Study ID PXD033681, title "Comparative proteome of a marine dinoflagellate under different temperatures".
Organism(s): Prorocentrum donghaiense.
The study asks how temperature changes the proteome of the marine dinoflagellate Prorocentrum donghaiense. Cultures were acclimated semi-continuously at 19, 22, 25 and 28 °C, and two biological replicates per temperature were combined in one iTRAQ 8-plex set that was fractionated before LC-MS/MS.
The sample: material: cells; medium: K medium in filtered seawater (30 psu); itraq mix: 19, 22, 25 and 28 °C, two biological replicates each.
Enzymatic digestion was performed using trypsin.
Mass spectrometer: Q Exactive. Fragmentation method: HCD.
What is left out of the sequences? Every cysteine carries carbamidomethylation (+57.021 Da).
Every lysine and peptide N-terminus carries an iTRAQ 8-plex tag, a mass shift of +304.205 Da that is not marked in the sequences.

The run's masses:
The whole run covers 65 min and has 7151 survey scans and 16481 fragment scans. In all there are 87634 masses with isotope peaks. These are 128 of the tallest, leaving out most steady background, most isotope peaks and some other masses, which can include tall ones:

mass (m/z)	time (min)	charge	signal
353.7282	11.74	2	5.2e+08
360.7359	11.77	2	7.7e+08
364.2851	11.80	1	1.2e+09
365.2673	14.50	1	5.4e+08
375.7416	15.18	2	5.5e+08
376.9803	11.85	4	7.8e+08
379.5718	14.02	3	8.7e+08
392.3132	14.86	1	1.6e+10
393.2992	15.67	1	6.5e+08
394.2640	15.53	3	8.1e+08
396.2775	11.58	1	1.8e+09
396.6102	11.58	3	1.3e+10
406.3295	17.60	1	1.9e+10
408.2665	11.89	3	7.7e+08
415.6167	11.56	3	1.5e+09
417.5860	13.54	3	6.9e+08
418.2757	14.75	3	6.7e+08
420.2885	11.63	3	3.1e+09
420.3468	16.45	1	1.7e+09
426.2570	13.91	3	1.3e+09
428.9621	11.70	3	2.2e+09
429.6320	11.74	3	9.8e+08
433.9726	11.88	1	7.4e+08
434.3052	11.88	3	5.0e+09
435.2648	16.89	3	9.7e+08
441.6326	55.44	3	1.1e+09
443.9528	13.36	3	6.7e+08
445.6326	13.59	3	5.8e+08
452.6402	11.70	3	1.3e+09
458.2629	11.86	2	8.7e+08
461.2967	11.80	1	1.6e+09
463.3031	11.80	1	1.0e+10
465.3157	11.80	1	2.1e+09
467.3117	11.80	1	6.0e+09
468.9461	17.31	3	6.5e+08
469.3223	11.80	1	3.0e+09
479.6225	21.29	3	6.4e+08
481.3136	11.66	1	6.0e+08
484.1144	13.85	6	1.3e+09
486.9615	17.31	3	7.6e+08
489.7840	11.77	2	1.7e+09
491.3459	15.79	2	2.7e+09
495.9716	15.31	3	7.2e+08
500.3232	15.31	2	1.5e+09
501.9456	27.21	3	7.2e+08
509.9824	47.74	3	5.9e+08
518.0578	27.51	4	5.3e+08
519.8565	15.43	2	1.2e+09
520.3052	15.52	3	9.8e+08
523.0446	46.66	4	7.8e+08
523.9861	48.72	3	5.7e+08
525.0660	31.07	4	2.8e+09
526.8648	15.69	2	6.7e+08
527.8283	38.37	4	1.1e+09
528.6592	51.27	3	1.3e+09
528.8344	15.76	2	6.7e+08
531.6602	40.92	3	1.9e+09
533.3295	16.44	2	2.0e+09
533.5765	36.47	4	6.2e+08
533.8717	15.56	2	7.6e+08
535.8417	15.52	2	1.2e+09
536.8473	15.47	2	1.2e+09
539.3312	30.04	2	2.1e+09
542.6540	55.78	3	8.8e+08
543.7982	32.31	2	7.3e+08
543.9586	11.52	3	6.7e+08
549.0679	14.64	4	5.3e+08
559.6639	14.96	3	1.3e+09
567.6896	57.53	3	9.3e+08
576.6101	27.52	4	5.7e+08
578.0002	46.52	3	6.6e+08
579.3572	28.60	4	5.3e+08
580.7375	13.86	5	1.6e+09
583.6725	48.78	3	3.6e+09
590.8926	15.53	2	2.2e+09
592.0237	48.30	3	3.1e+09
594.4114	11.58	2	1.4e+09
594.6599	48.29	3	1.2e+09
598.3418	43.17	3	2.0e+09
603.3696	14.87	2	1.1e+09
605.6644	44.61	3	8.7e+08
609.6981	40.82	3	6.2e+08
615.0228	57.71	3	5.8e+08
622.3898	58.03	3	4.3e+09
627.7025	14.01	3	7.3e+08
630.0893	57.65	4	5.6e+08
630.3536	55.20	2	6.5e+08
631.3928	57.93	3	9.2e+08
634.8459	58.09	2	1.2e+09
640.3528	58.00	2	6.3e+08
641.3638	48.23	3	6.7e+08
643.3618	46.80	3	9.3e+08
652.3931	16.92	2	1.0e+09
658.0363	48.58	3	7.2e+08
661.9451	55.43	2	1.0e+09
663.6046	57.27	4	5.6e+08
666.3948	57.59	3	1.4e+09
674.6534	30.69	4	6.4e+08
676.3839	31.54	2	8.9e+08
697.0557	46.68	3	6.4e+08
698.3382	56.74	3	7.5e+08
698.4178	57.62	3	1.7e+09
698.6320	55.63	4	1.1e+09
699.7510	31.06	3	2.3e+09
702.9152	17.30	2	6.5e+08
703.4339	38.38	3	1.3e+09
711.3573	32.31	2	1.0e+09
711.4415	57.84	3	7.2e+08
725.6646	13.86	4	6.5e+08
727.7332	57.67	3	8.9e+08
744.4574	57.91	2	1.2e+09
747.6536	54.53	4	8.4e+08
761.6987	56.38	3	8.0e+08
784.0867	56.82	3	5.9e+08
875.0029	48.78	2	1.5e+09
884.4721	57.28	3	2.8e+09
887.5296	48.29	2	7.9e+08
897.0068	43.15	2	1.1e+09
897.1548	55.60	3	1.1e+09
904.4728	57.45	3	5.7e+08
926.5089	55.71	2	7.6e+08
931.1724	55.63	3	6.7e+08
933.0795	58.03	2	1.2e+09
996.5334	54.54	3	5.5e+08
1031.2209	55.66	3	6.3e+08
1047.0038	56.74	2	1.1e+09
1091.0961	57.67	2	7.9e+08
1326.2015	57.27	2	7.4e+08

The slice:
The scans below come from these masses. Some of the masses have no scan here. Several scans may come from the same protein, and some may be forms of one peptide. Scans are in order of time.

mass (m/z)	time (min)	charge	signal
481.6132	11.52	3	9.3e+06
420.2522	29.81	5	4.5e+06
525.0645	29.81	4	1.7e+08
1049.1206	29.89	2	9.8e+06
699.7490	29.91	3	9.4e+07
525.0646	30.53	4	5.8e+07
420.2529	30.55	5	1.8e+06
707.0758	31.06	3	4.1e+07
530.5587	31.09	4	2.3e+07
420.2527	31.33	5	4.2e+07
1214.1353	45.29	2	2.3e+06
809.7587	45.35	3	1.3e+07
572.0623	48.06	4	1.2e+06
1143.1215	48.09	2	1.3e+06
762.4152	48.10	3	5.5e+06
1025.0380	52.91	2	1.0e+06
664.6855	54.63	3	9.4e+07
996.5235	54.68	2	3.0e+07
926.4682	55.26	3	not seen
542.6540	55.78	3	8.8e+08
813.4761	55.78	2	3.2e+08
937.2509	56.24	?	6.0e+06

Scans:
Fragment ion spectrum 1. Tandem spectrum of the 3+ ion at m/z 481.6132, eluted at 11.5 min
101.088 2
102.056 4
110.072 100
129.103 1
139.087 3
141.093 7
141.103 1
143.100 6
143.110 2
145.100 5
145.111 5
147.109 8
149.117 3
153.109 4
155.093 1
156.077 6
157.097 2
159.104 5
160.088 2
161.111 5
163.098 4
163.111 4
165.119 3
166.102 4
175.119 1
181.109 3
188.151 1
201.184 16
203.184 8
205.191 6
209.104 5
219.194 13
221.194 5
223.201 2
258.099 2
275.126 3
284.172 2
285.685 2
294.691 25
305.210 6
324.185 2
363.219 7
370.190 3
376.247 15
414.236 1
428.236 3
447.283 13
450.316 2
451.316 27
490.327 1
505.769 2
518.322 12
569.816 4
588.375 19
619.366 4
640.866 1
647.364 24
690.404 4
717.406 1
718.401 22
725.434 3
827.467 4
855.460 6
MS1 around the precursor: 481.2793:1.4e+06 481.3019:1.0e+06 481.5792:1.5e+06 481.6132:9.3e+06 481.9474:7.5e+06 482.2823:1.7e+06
Proposed peptide: AAAEAHHK (confidence 99%)
Peak labels: y1 451.32 | y2 588.38 | y2(2+) 294.69 | y3 725.43 | y3(2+) 363.22 | b1 376.25 | b2 447.28 | b3 518.32 | b4 647.36 | b5 718.40 | b6 855.46 | b6(2+) 428.24 | a3 490.33 | a4 619.37 | a5 690.40 | a6 827.47 | int. AH-CO 181.11 | int. AH 209.10 | int. HH 275.13 | imm. E 102.06 | imm. H 110.07 | intact tag 305.21

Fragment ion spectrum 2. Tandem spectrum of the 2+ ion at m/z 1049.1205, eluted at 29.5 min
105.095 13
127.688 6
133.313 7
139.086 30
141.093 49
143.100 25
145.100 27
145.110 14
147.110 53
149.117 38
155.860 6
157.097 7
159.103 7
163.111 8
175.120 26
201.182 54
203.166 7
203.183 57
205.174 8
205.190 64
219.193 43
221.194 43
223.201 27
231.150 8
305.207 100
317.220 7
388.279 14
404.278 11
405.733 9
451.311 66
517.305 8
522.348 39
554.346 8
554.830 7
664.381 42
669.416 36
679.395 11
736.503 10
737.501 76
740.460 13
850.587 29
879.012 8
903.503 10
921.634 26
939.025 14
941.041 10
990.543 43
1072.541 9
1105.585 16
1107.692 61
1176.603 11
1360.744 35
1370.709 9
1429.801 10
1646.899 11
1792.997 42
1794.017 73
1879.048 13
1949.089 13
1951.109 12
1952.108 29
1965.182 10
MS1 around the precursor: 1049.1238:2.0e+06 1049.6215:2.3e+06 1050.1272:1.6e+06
Proposed peptide: KLAADSYAFAK (confidence 99%)
Peak labels: y1 451.31 | y2 522.35 | y3 669.42 | y4 740.46 | y5 903.50 | y6 990.54 | y7 1105.59 | y8 1176.60 | y10 1360.74 | b1 737.50 | b2 850.59 | b3 921.63 | b5 1107.69 | b5(2+) 554.35 | b7(2+) 679.40 | b10 1646.90 | intact tag 305.21

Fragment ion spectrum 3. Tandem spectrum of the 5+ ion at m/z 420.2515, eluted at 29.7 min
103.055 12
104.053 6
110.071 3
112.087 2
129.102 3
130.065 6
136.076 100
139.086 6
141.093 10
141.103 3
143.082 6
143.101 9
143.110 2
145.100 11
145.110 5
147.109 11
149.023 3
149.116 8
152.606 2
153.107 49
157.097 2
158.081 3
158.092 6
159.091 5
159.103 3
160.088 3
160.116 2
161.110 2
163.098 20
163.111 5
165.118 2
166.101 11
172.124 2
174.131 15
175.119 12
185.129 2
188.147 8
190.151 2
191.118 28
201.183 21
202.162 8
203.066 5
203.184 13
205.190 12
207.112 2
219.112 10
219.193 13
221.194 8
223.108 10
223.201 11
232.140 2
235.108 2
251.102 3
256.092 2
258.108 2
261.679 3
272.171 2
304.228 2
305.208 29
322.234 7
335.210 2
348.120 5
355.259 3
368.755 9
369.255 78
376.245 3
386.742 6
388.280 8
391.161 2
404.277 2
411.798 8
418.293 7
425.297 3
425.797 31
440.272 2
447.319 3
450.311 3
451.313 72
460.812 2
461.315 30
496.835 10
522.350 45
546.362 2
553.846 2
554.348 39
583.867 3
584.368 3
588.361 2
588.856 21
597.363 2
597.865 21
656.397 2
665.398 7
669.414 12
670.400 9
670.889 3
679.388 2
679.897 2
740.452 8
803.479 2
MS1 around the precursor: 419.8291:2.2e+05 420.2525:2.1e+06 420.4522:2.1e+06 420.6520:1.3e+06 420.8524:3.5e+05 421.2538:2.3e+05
The same neutral mass as scan 2, in a different charge state and at about the same time. The peaks in common include that scan's b5(2+), b7(2+), y1, y2, y3 and y4.
Proposed peptide: KLAADSYAFAK (confidence 90%)
Peak labels: y1 451.31 | y2 522.35 | y2(2+) 261.68 | y3 669.41 | y3(2+) 335.21 | y4 740.45 | b1(2+) 369.26 | b2(2+) 425.80 | b3(2+) 461.32 | b4(2+) 496.84 | b5(2+) 554.35 | b6(2+) 597.87 | b7(2+) 679.39 | b6-H2O(2+) 588.86 | b7-NH3(2+) 670.89 | int. AF 219.11 | imm. Y 136.08 | intact tag 305.21

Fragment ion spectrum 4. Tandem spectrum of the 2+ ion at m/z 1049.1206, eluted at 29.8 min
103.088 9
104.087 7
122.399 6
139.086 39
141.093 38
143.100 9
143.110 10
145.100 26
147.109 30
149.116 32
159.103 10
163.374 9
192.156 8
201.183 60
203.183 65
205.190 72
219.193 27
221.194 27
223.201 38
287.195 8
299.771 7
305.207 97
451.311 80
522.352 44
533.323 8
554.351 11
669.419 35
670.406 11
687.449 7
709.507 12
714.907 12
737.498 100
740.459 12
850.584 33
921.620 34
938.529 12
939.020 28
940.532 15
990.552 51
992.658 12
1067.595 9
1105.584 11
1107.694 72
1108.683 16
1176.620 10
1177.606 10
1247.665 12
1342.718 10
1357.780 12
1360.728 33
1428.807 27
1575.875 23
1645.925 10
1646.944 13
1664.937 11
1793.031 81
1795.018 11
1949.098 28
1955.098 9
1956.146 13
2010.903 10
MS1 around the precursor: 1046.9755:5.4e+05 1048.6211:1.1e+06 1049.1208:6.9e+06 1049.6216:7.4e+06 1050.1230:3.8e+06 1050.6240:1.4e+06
Same precursor as scan 2 and at about the same time. Recurring here: scan 2's y1, y2, y3, y4, y6, y7, y8 and y10.
Proposed peptide: KLAADSYAFAK (confidence 99%)
Peak labels: y1 451.31 | y2 522.35 | y3 669.42 | y4 740.46 | y6 990.55 | y7 1105.58 | y8 1176.62 | y9 1247.67 | y10 1360.73 | b1 737.50 | b2 850.58 | b3 921.62 | b4 992.66 | b5 1107.69 | b5(2+) 554.35 | b7 1357.78 | b8 1428.81 | b8(2+) 714.91 | b9 1575.88 | b10 1646.94 | y10-H2O 1342.72 | b7-H2O(2+) 670.41 | a1 709.51

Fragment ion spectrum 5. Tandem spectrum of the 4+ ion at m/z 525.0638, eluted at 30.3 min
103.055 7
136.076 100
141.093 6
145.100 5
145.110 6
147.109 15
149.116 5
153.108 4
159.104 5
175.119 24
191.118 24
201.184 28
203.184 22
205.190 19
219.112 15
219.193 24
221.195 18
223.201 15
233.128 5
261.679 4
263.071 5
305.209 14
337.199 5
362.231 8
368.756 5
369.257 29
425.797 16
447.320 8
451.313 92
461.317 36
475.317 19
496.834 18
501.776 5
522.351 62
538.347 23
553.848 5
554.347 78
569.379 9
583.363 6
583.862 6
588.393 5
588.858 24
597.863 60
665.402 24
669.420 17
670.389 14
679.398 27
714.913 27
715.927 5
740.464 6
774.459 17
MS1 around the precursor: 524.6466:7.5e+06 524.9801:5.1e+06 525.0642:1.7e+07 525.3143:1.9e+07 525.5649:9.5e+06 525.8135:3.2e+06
Same neutral mass as scan 2, in a different charge state. The peaks in common include that scan's b5(2+), b7(2+), y1, y2, y3 and y4.
Proposed peptide: KLAADSYAFAK (confidence 99%)
Peak labels: y1 451.31 | y2 522.35 | y2(2+) 261.68 | y3 669.42 | y4 740.46 | b1(2+) 369.26 | b2(2+) 425.80 | b3(2+) 461.32 | b4(2+) 496.83 | b5(2+) 554.35 | b6(2+) 597.86 | b7(2+) 679.40 | b8(2+) 714.91 | b6-H2O(2+) 588.86 | b7-H2O(2+) 670.39 | int. AF-CO 191.12 | int. AF 219.11 | imm. Y 136.08 | intact tag 305.21

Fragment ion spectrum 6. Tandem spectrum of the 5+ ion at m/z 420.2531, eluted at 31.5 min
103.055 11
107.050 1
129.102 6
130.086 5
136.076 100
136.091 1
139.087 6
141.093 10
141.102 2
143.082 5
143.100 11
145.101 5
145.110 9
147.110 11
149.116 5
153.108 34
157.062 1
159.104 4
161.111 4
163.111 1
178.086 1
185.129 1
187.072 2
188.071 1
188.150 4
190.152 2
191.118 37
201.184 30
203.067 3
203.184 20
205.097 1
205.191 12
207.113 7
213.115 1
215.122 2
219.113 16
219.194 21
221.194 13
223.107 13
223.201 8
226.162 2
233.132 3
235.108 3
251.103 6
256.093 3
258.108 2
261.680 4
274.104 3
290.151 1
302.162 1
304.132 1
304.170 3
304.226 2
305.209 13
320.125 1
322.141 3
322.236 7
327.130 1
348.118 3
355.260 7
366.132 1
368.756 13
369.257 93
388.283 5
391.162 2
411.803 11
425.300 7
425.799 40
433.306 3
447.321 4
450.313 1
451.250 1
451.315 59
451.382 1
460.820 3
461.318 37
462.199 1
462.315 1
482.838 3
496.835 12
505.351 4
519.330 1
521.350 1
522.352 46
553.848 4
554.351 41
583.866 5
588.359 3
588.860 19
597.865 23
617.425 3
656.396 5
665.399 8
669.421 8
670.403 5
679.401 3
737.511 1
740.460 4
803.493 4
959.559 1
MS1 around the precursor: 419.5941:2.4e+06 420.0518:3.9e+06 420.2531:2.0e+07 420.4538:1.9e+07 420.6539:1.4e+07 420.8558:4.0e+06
Same neutral mass as scan 4, in a different charge state, but 2 min later. Recurring here: that scan's b1, b5(2+), y1, y2, y3 and y4.
Proposed peptide: KLAADSYAFAK (confidence 99%)
Peak labels: y1 451.32 | y1(2+) 226.16 | y2 522.35 | y2(2+) 261.68 | y3 669.42 | y4 740.46 | b1 737.51 | b1(2+) 369.26 | b2(2+) 425.80 | b3(2+) 461.32 | b4(2+) 496.84 | b5(2+) 554.35 | b6(2+) 597.87 | b7(2+) 679.40 | y1-H2O 433.31 | b6-H2O(2+) 588.86 | int. AA 143.08 | int. LA 185.13 | int. AD 187.07 | int. AF-CO 191.12 | int. DS 203.07 | int. YA-CO 207.11 | int. AF 219.11 | int. SY-CO 223.11 | int. YA 235.11 | int. SY 251.10 | int. ADS-H2O 256.09 | int. AAD 258.11 | int. ADS 274.10 | int. AFA 290.15 | int. SYA 322.14 | imm. Y 136.08 | intact tag 305.21

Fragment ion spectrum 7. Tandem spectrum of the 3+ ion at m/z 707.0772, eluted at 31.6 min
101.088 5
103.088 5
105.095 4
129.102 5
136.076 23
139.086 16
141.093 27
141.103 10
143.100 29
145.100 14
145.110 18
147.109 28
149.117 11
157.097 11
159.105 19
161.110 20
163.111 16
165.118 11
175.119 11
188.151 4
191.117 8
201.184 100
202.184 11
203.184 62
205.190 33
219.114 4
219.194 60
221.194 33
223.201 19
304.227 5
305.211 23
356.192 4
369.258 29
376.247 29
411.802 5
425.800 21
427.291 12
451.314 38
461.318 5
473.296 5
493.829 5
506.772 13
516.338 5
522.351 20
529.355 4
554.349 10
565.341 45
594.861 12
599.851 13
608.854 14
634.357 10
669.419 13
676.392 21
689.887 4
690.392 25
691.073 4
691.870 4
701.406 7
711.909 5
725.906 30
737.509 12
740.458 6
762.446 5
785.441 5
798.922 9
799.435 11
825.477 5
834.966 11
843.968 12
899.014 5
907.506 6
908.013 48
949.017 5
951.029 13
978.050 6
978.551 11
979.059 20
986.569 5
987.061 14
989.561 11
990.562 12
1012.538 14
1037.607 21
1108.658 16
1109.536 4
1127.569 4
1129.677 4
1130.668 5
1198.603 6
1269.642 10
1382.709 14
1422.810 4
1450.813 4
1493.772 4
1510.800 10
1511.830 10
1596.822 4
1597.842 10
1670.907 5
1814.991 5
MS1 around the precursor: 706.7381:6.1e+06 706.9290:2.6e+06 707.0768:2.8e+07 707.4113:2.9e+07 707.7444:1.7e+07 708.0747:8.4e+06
Compared with scan 6, this peptide measures about 21.98 Da heavier. Recurring here: that scan's b1, b1(2+), b2(2+), b3(2+), y1, y2, y3 and y4. Moved by the same mass, divided by the ion's charge: scan 6's b5(2+) to 565.34, b6(2+) to 608.85, b7(2+) to 690.39.
Proposed peptide: KLAADSYAFAK plus a sodium ion in place of a proton (+21.982 Da), site not determined (confidence 90%)
Peak labels: y1 451.31 | y2 522.35 | y3 669.42 | y4 740.46 | y6 990.56 | y7 1127.57 | y8 1198.60 | y9 1269.64 | y10 1382.71 | y10(2+) 691.87 | b1 737.51 | b1(2+) 369.26 | b2(2+) 425.80 | b3(2+) 461.32 | b5 1129.68 | b5(2+) 565.34 | b6(2+) 608.85 | b7(2+) 690.39 | b8 1450.81 | b8(2+) 725.91 | b9(2+) 799.44 | b10(2+) 834.97 | y7-H2O 1109.54 | b6-H2O(2+) 599.85 | a8 1422.81 | p-NH3(3+) 701.41 | imm. Y 136.08 | intact tag 305.21

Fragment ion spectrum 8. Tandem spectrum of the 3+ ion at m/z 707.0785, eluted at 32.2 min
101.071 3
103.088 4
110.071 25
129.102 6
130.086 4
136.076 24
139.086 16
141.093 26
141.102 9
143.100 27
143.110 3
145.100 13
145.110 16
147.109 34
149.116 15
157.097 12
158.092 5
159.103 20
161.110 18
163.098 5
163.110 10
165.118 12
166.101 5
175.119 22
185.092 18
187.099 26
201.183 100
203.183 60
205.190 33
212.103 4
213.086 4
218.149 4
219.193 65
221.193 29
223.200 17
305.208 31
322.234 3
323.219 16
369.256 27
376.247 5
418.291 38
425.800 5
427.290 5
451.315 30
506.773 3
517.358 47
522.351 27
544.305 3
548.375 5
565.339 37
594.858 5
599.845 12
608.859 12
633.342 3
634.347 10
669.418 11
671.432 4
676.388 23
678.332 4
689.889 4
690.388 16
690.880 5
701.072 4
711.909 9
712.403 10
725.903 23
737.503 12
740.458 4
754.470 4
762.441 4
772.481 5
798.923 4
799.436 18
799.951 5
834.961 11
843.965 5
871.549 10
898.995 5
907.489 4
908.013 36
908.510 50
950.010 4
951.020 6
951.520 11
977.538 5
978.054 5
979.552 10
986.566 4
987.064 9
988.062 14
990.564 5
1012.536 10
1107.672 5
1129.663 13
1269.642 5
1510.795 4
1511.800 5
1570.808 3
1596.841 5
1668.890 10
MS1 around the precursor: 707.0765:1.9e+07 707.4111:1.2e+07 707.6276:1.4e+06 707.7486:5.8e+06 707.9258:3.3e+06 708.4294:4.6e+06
Same precursor as scan 7. Recurring here: that scan's b9(2+), b10(2+), y1, y2, y3, y4, y6 and y9.
Proposed peptide: KLAADSYAFAK + a sodium ion in place of a proton (+21.982 Da) (site open) (confidence 90%)
Peak labels: y1 451.32 | y2 522.35 | y3 669.42 | y4 740.46 | y6 990.56 | y9 1269.64 | b1 737.50 | b1(2+) 369.26 | b2(2+) 425.80 | b5 1129.66 | b5(2+) 565.34 | b6(2+) 608.86 | b7(2+) 690.39 | b8(2+) 725.90 | b9(2+) 799.44 | b10 1668.89 | b10(2+) 834.96 | b6-H2O(2+) 599.85 | p-H2O(3+) 701.07 | imm. Y 136.08 | intact tag 305.21

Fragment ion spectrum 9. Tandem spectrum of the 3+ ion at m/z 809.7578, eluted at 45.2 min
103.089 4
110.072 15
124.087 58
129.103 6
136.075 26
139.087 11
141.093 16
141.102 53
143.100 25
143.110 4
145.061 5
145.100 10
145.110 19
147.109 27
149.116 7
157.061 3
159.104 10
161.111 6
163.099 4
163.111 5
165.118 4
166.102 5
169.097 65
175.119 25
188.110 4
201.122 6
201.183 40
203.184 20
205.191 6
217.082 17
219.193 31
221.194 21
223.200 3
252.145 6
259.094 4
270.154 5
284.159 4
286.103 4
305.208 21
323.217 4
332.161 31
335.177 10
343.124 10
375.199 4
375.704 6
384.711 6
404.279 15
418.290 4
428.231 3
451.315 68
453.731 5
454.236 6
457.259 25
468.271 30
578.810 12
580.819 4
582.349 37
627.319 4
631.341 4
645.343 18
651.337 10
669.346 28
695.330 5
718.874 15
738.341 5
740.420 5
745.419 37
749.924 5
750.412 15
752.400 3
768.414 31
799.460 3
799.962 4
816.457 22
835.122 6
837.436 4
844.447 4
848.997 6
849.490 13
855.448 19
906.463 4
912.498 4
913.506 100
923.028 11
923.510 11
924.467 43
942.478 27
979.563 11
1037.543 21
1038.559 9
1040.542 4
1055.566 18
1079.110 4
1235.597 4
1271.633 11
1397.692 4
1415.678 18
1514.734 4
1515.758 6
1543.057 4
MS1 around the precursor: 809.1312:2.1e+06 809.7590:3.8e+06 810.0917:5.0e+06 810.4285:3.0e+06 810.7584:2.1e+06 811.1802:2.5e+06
Proposed peptide: YNSVSSITDSGVPAYMK (confidence 99%)
Peak labels: y1 451.32 | y2 582.35 | y3 745.42 | y4 816.46 | y5 913.51 | y5(2+) 457.26 | y8(2+) 578.81 | b1 468.27 | b3 669.35 | b4 768.41 | b5 855.45 | b6 942.48 | b7 1055.57 | b9 1271.63 | b11 1415.68 | b12 1514.73 | y9-H2O(2+) 627.32 | b3-H2O 651.34 | b4-H2O 750.41 | b5-H2O 837.44 | b6-H2O 924.47 | b7-H2O 1037.54 | b11-H2O 1397.69 | a4 740.42 | int. PA-CO 141.10 | int. SG 145.06 | int. PA 169.10 | int. SI 201.12 | int. TD 217.08 | int. PAY 332.16 | imm. Y 136.08 | intact tag 305.21

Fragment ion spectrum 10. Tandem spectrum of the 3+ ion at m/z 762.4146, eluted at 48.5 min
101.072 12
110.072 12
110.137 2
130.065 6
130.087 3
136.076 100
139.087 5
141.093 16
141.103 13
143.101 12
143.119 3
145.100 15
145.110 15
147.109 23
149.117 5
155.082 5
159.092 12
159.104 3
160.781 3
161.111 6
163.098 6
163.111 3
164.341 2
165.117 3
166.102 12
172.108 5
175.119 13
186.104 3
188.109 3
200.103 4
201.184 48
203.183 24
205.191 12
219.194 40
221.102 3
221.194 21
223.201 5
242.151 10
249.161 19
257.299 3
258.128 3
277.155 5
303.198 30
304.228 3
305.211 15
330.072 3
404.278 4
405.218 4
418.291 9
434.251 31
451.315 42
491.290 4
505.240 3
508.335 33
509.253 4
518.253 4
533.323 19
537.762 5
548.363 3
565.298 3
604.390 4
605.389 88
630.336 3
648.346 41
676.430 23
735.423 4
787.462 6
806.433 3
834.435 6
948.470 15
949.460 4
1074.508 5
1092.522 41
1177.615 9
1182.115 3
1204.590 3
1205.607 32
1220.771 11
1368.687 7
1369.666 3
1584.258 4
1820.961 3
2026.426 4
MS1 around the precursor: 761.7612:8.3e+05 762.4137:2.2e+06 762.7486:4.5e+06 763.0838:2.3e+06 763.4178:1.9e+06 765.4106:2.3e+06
Proposed peptide: EVDWNSGIYLQAPGK (confidence 99%)
Peak labels: y1 451.32 | y2 508.34 | y3 605.39 | y3(2+) 303.20 | y4 676.43 | b1 434.25 | b2 533.32 | b3 648.35 | b4 834.44 | b5 948.47 | b7 1092.52 | b8 1205.61 | b9 1368.69 | y5-NH3 787.46 | b3-H2O 630.34 | b7-H2O 1074.51 | a4 806.43 | a8 1177.62 | int. PG 155.08 | int. QA-CO 172.11 | int. QA 200.10 | int. LQ 242.15 | int. IY-CO 249.16 | int. IY 277.16 | imm. Q 101.07 | imm. Y 136.08 | imm. W 159.09 | intact tag 305.21

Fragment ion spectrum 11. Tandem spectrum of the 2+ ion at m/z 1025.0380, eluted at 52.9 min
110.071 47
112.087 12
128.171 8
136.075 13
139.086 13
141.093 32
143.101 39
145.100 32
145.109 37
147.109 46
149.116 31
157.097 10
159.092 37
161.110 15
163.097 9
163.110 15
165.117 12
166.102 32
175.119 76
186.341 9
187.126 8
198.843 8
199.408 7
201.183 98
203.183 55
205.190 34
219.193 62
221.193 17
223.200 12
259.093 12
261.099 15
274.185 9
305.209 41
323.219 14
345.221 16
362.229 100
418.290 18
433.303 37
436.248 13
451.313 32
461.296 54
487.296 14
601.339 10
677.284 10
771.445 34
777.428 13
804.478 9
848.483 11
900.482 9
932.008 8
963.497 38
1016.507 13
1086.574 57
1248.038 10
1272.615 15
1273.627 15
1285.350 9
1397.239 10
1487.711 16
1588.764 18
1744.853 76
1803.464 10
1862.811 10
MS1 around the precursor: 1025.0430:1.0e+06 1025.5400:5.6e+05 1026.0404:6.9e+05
Proposed peptide: GVTSQADWEAVNAALGR (confidence 99%)
Peak labels: y1 175.12 | y3 345.22 | y5 487.30 | y6 601.34 | y8 771.45 | y9 900.48 | y10 1086.57 | y12 1272.62 | y14 1487.71 | y15 1588.76 | b1 362.23 | b2 461.30 | b5 777.43 | b6 848.48 | b7 963.50 | a2 433.30 | p-NH3(2+) 1016.51 | imm. R-NH3 112.09 | imm. W 159.09 | intact tag 305.21 | y12 isotope 1273.63

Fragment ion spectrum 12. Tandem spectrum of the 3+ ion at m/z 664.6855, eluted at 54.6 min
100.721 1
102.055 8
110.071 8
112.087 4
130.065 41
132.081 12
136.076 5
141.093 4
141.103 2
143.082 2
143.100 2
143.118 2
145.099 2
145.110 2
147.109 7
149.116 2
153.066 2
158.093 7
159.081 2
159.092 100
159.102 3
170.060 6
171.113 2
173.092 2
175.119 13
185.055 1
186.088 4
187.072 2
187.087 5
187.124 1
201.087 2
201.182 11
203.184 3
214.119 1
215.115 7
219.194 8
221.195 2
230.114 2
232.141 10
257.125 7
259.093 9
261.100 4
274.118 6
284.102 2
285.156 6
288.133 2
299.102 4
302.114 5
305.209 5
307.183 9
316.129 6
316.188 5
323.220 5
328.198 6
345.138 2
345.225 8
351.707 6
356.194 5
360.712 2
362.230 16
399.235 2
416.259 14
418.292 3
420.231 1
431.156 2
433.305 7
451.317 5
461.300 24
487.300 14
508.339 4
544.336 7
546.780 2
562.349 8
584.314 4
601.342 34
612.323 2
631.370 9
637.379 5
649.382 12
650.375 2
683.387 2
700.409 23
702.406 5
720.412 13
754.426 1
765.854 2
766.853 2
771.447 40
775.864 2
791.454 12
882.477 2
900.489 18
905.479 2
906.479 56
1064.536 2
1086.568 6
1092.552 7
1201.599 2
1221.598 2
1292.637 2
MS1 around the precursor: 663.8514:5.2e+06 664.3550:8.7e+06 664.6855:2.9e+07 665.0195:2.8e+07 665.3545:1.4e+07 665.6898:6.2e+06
Relative to scan 11, the neutral mass is about 57.03 Da lighter. Recurring here: scan 11's y1, y3, y5, y6, y8, y9 and y10. Shifted by that mass: that scan's b5 to 720.41 (b4 here), b6 to 791.45 (b5 here), b7 to 906.48 (b6 here).
Proposed peptide: VTSQADWEAVNAALGR (confidence 99%)
Peak labels: y1 175.12 | y2 232.14 | y3 345.23 | y4 416.26 | y5 487.30 | y6 601.34 | y7 700.41 | y8 771.45 | y9 900.49 | y10 1086.57 | y11 1201.60 | b4 720.41 | b5 791.45 | b6 906.48 | b7 1092.55 | b8 1221.60 | b9 1292.64 | y1-NH3 158.09 | y2-NH3 215.12 | y3-NH3 328.20 | y4-NH3 399.24 | y6-NH3 584.31 | y7-NH3 683.39 | y8-NH3 754.43 | y9-H2O 882.48 | b4-H2O 702.41 | int. AA 143.08 | int. AV-CO 143.12 | int. AV 171.11 | int. EA-CO 173.09 | int. NA 186.09 | int. AD 187.07 | int. EA 201.09 | int. VN 214.12 | int. NAA 257.13 | int. DW-CO 274.12 | int. AVN 285.16 | int. WE-CO 288.13 | int. DW 302.11 | int. WE 316.13 | int. AVNA 356.19 | int. DWE 431.16 | imm. E 102.06 | imm. R-NH3 112.09 | imm. W 159.09

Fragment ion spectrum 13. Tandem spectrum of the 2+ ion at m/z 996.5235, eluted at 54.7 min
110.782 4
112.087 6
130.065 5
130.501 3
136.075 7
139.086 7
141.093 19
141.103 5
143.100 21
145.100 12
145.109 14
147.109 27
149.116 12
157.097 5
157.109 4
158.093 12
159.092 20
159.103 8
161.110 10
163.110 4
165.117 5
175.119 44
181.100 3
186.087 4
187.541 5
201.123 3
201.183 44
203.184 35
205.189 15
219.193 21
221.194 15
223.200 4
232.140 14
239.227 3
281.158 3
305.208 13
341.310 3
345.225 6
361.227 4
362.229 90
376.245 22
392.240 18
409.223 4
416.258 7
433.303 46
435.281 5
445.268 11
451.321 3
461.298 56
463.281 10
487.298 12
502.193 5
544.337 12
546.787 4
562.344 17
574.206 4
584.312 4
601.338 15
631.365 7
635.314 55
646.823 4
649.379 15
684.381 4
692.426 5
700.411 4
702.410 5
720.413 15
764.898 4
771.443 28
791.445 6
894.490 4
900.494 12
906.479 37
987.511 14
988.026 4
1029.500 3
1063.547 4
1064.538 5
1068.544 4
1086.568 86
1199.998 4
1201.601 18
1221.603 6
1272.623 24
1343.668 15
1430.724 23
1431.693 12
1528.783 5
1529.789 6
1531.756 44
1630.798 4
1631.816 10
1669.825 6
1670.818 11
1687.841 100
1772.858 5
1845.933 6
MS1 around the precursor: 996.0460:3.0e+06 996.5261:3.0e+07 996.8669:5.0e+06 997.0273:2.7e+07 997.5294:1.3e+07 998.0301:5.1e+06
The same neutral mass as scan 12, at another charge and at about the same time. The peaks in common include scan 12's y4, y5, y6, y7, y8, y9, y10 and y11.
Proposed peptide: VTSQADWEAVNAALGR (confidence 99%)
Peak labels: y1 175.12 | y2 232.14 | y3 345.23 | y4 416.26 | y5 487.30 | y6 601.34 | y7 700.41 | y8 771.44 | y9 900.49 | y10 1086.57 | y11 1201.60 | y12 1272.62 | b4 720.41 | b5 791.45 | b6 906.48 | b8 1221.60 | y1-H2O 157.11 | y1-NH3 158.09 | y6-NH3 584.31 | y10-H2O 1068.54 | b4-H2O 702.41 | b13-NH3 1630.80 | a4 692.43 | p-H2O(2+) 987.51 | p-NH3(2+) 988.03 | int. ADWE 502.19 | imm. R-NH3 112.09 | imm. W 159.09

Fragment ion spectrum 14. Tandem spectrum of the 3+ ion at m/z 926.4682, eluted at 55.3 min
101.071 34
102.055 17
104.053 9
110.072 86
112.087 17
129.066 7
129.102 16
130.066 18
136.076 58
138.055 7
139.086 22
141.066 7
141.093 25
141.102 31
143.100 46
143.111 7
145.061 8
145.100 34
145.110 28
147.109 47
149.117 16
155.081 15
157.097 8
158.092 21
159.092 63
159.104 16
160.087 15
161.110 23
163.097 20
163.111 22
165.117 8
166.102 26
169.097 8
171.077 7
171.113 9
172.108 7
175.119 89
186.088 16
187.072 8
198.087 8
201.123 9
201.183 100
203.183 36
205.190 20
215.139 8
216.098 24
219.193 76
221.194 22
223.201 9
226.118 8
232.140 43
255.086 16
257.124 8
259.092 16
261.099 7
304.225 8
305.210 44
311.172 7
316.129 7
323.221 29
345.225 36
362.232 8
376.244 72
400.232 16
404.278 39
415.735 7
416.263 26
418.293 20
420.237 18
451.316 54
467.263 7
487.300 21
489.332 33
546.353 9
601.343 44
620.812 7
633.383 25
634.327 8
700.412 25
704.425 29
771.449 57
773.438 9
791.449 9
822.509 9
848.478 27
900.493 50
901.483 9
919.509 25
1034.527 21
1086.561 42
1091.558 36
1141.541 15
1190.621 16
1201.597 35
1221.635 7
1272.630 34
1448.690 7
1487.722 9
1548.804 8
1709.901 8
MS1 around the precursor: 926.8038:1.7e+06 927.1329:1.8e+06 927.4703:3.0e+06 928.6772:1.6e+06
Compared with scan 11, this peptide measures about 728.32 Da heavier. The peaks in common include that scan's y3, y5, y6, y8, y9, y10, y12 and y14.
Proposed peptide: AIGSASGANGVTSQADWEAVNAALGR (confidence 90%)
Peak labels: y1 175.12 | y2 232.14 | y3 345.23 | y4 416.26 | y5 487.30 | y6 601.34 | y7 700.41 | y8 771.45 | y9 900.49 | y10 1086.56 | y11 1201.60 | y12 1272.63 | y14 1487.72 | b1 376.24 | b2 489.33 | b3 546.35 | b4 633.38 | b5 704.43 | b6 791.45 | b7 848.48 | b8 919.51 | y1-NH3 158.09 | b6-H2O 773.44 | int. GSA-H2O 198.09 | int. GSA 216.10 | int. NAA 257.12 | imm. Q 101.07 | imm. E 102.06 | imm. R-NH3 112.09 | imm. W 159.09

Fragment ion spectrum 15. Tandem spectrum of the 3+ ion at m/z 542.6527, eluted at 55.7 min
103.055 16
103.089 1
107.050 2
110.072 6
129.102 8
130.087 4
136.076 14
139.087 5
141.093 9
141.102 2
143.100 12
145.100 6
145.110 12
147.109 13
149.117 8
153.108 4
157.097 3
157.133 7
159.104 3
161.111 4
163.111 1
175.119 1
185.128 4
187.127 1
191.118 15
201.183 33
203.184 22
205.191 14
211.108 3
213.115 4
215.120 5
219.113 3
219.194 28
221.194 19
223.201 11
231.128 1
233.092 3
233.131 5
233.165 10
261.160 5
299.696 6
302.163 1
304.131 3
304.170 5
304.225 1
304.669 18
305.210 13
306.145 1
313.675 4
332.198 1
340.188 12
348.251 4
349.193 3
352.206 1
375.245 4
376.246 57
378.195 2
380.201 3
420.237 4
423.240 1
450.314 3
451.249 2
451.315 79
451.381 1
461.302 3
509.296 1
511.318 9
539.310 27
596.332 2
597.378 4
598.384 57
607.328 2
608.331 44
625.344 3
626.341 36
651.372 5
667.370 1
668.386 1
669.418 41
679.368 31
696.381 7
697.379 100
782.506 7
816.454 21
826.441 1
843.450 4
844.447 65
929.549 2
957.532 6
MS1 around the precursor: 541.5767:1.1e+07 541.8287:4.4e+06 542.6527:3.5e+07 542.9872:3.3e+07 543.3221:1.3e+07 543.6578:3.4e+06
Proposed peptide: AYSAFLAFK (confidence 99%)
Peak labels: y1 451.32 | y2 598.38 | y2(2+) 299.70 | y3 669.42 | y4 782.51 | b1 376.25 | b2 539.31 | b3 626.34 | b4 697.38 | b5 844.45 | b6 957.53 | b3-H2O 608.33 | b4-H2O 679.37 | b5-H2O 826.44 | a1 348.25 | a2 511.32 | a5 816.45 | int. LA-CO 157.13 | int. LA 185.13 | int. AF-CO 191.12 | int. AF 219.11 | int. FL-CO 233.17 | int. FL 261.16 | int. SAF 306.15 | int. AFL 332.20 | imm. Y 136.08 | intact tag 305.21

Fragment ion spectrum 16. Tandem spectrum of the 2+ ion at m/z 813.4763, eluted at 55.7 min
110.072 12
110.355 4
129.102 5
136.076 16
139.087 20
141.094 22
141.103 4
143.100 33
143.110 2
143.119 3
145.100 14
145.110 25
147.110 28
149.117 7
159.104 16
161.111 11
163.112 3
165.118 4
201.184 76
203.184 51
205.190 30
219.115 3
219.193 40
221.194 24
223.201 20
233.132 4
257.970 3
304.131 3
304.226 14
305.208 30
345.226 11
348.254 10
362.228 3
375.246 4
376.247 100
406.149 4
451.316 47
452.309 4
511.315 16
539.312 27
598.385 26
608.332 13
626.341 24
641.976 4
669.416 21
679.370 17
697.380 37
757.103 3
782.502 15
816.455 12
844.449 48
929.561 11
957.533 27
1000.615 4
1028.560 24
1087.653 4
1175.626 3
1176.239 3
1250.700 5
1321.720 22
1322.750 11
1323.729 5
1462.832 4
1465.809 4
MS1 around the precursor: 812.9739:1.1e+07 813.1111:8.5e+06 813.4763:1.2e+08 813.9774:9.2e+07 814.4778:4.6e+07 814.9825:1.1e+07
Same neutral mass as scan 15, at another charge and at about the same time. The peaks in common include scan 15's b3, b4, b5, b6, y1, y2, y3 and y4.
Proposed peptide: AYSAFLAFK (confidence 99%)
Peak labels: y1 451.32 | y2 598.39 | y3 669.42 | y4 782.50 | y5 929.56 | y6 1000.62 | y7 1087.65 | y8 1250.70 | b1 376.25 | b2 539.31 | b3 626.34 | b4 697.38 | b5 844.45 | b6 957.53 | b7 1028.56 | b8 1175.63 | b3-H2O 608.33 | b4-H2O 679.37 | a1 348.25 | a2 511.32 | a5 816.46 | imm. Y 136.08

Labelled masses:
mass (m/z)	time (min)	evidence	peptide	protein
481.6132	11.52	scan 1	AAAEAHHK	PCP
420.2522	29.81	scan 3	KLAADSYAFAK	PCP
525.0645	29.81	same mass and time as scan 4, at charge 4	KLAADSYAFAK	PCP
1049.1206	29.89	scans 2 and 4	KLAADSYAFAK	PCP
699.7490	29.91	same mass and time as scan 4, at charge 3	KLAADSYAFAK	PCP
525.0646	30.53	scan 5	KLAADSYAFAK	PCP
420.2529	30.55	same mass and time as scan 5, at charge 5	KLAADSYAFAK	PCP
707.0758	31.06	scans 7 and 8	KLAADSYAFAK with a sodium ion in place of a proton (+21.982 Da); the site is not settled	PCP
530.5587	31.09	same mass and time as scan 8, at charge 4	KLAADSYAFAK plus a sodium ion in place of a proton (+21.982 Da), site not determined	PCP
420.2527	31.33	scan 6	KLAADSYAFAK	PCP
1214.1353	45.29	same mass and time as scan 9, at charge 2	YNSVSSITDSGVPAYMK	PCP
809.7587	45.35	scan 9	YNSVSSITDSGVPAYMK	PCP
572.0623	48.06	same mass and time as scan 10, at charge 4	EVDWNSGIYLQAPGK	PCP
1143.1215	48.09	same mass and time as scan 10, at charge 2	EVDWNSGIYLQAPGK	PCP
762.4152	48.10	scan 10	EVDWNSGIYLQAPGK	PCP
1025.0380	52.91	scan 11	GVTSQADWEAVNAALGR	PCP
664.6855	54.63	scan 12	VTSQADWEAVNAALGR	PCP
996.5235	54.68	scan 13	VTSQADWEAVNAALGR	PCP
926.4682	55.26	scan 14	AIGSASGANGVTSQADWEAVNAALGR	PCP
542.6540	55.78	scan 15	AYSAFLAFK	PCP
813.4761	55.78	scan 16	AYSAFLAFK	PCP
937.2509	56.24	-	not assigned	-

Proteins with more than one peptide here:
- Scans 1, 2, 3, 4, 5, 6, 7, 8, 9, 10, 11, 12, 13, 14, 15 and 16: 8 peptides of Peridinin-chlorophyll a-binding protein (PCP, A0A2U8YM09, Prorocentrum donghaiense). These scans cover residues 62-87, 114-147, 161-177 and 188-196 of its 365 residues.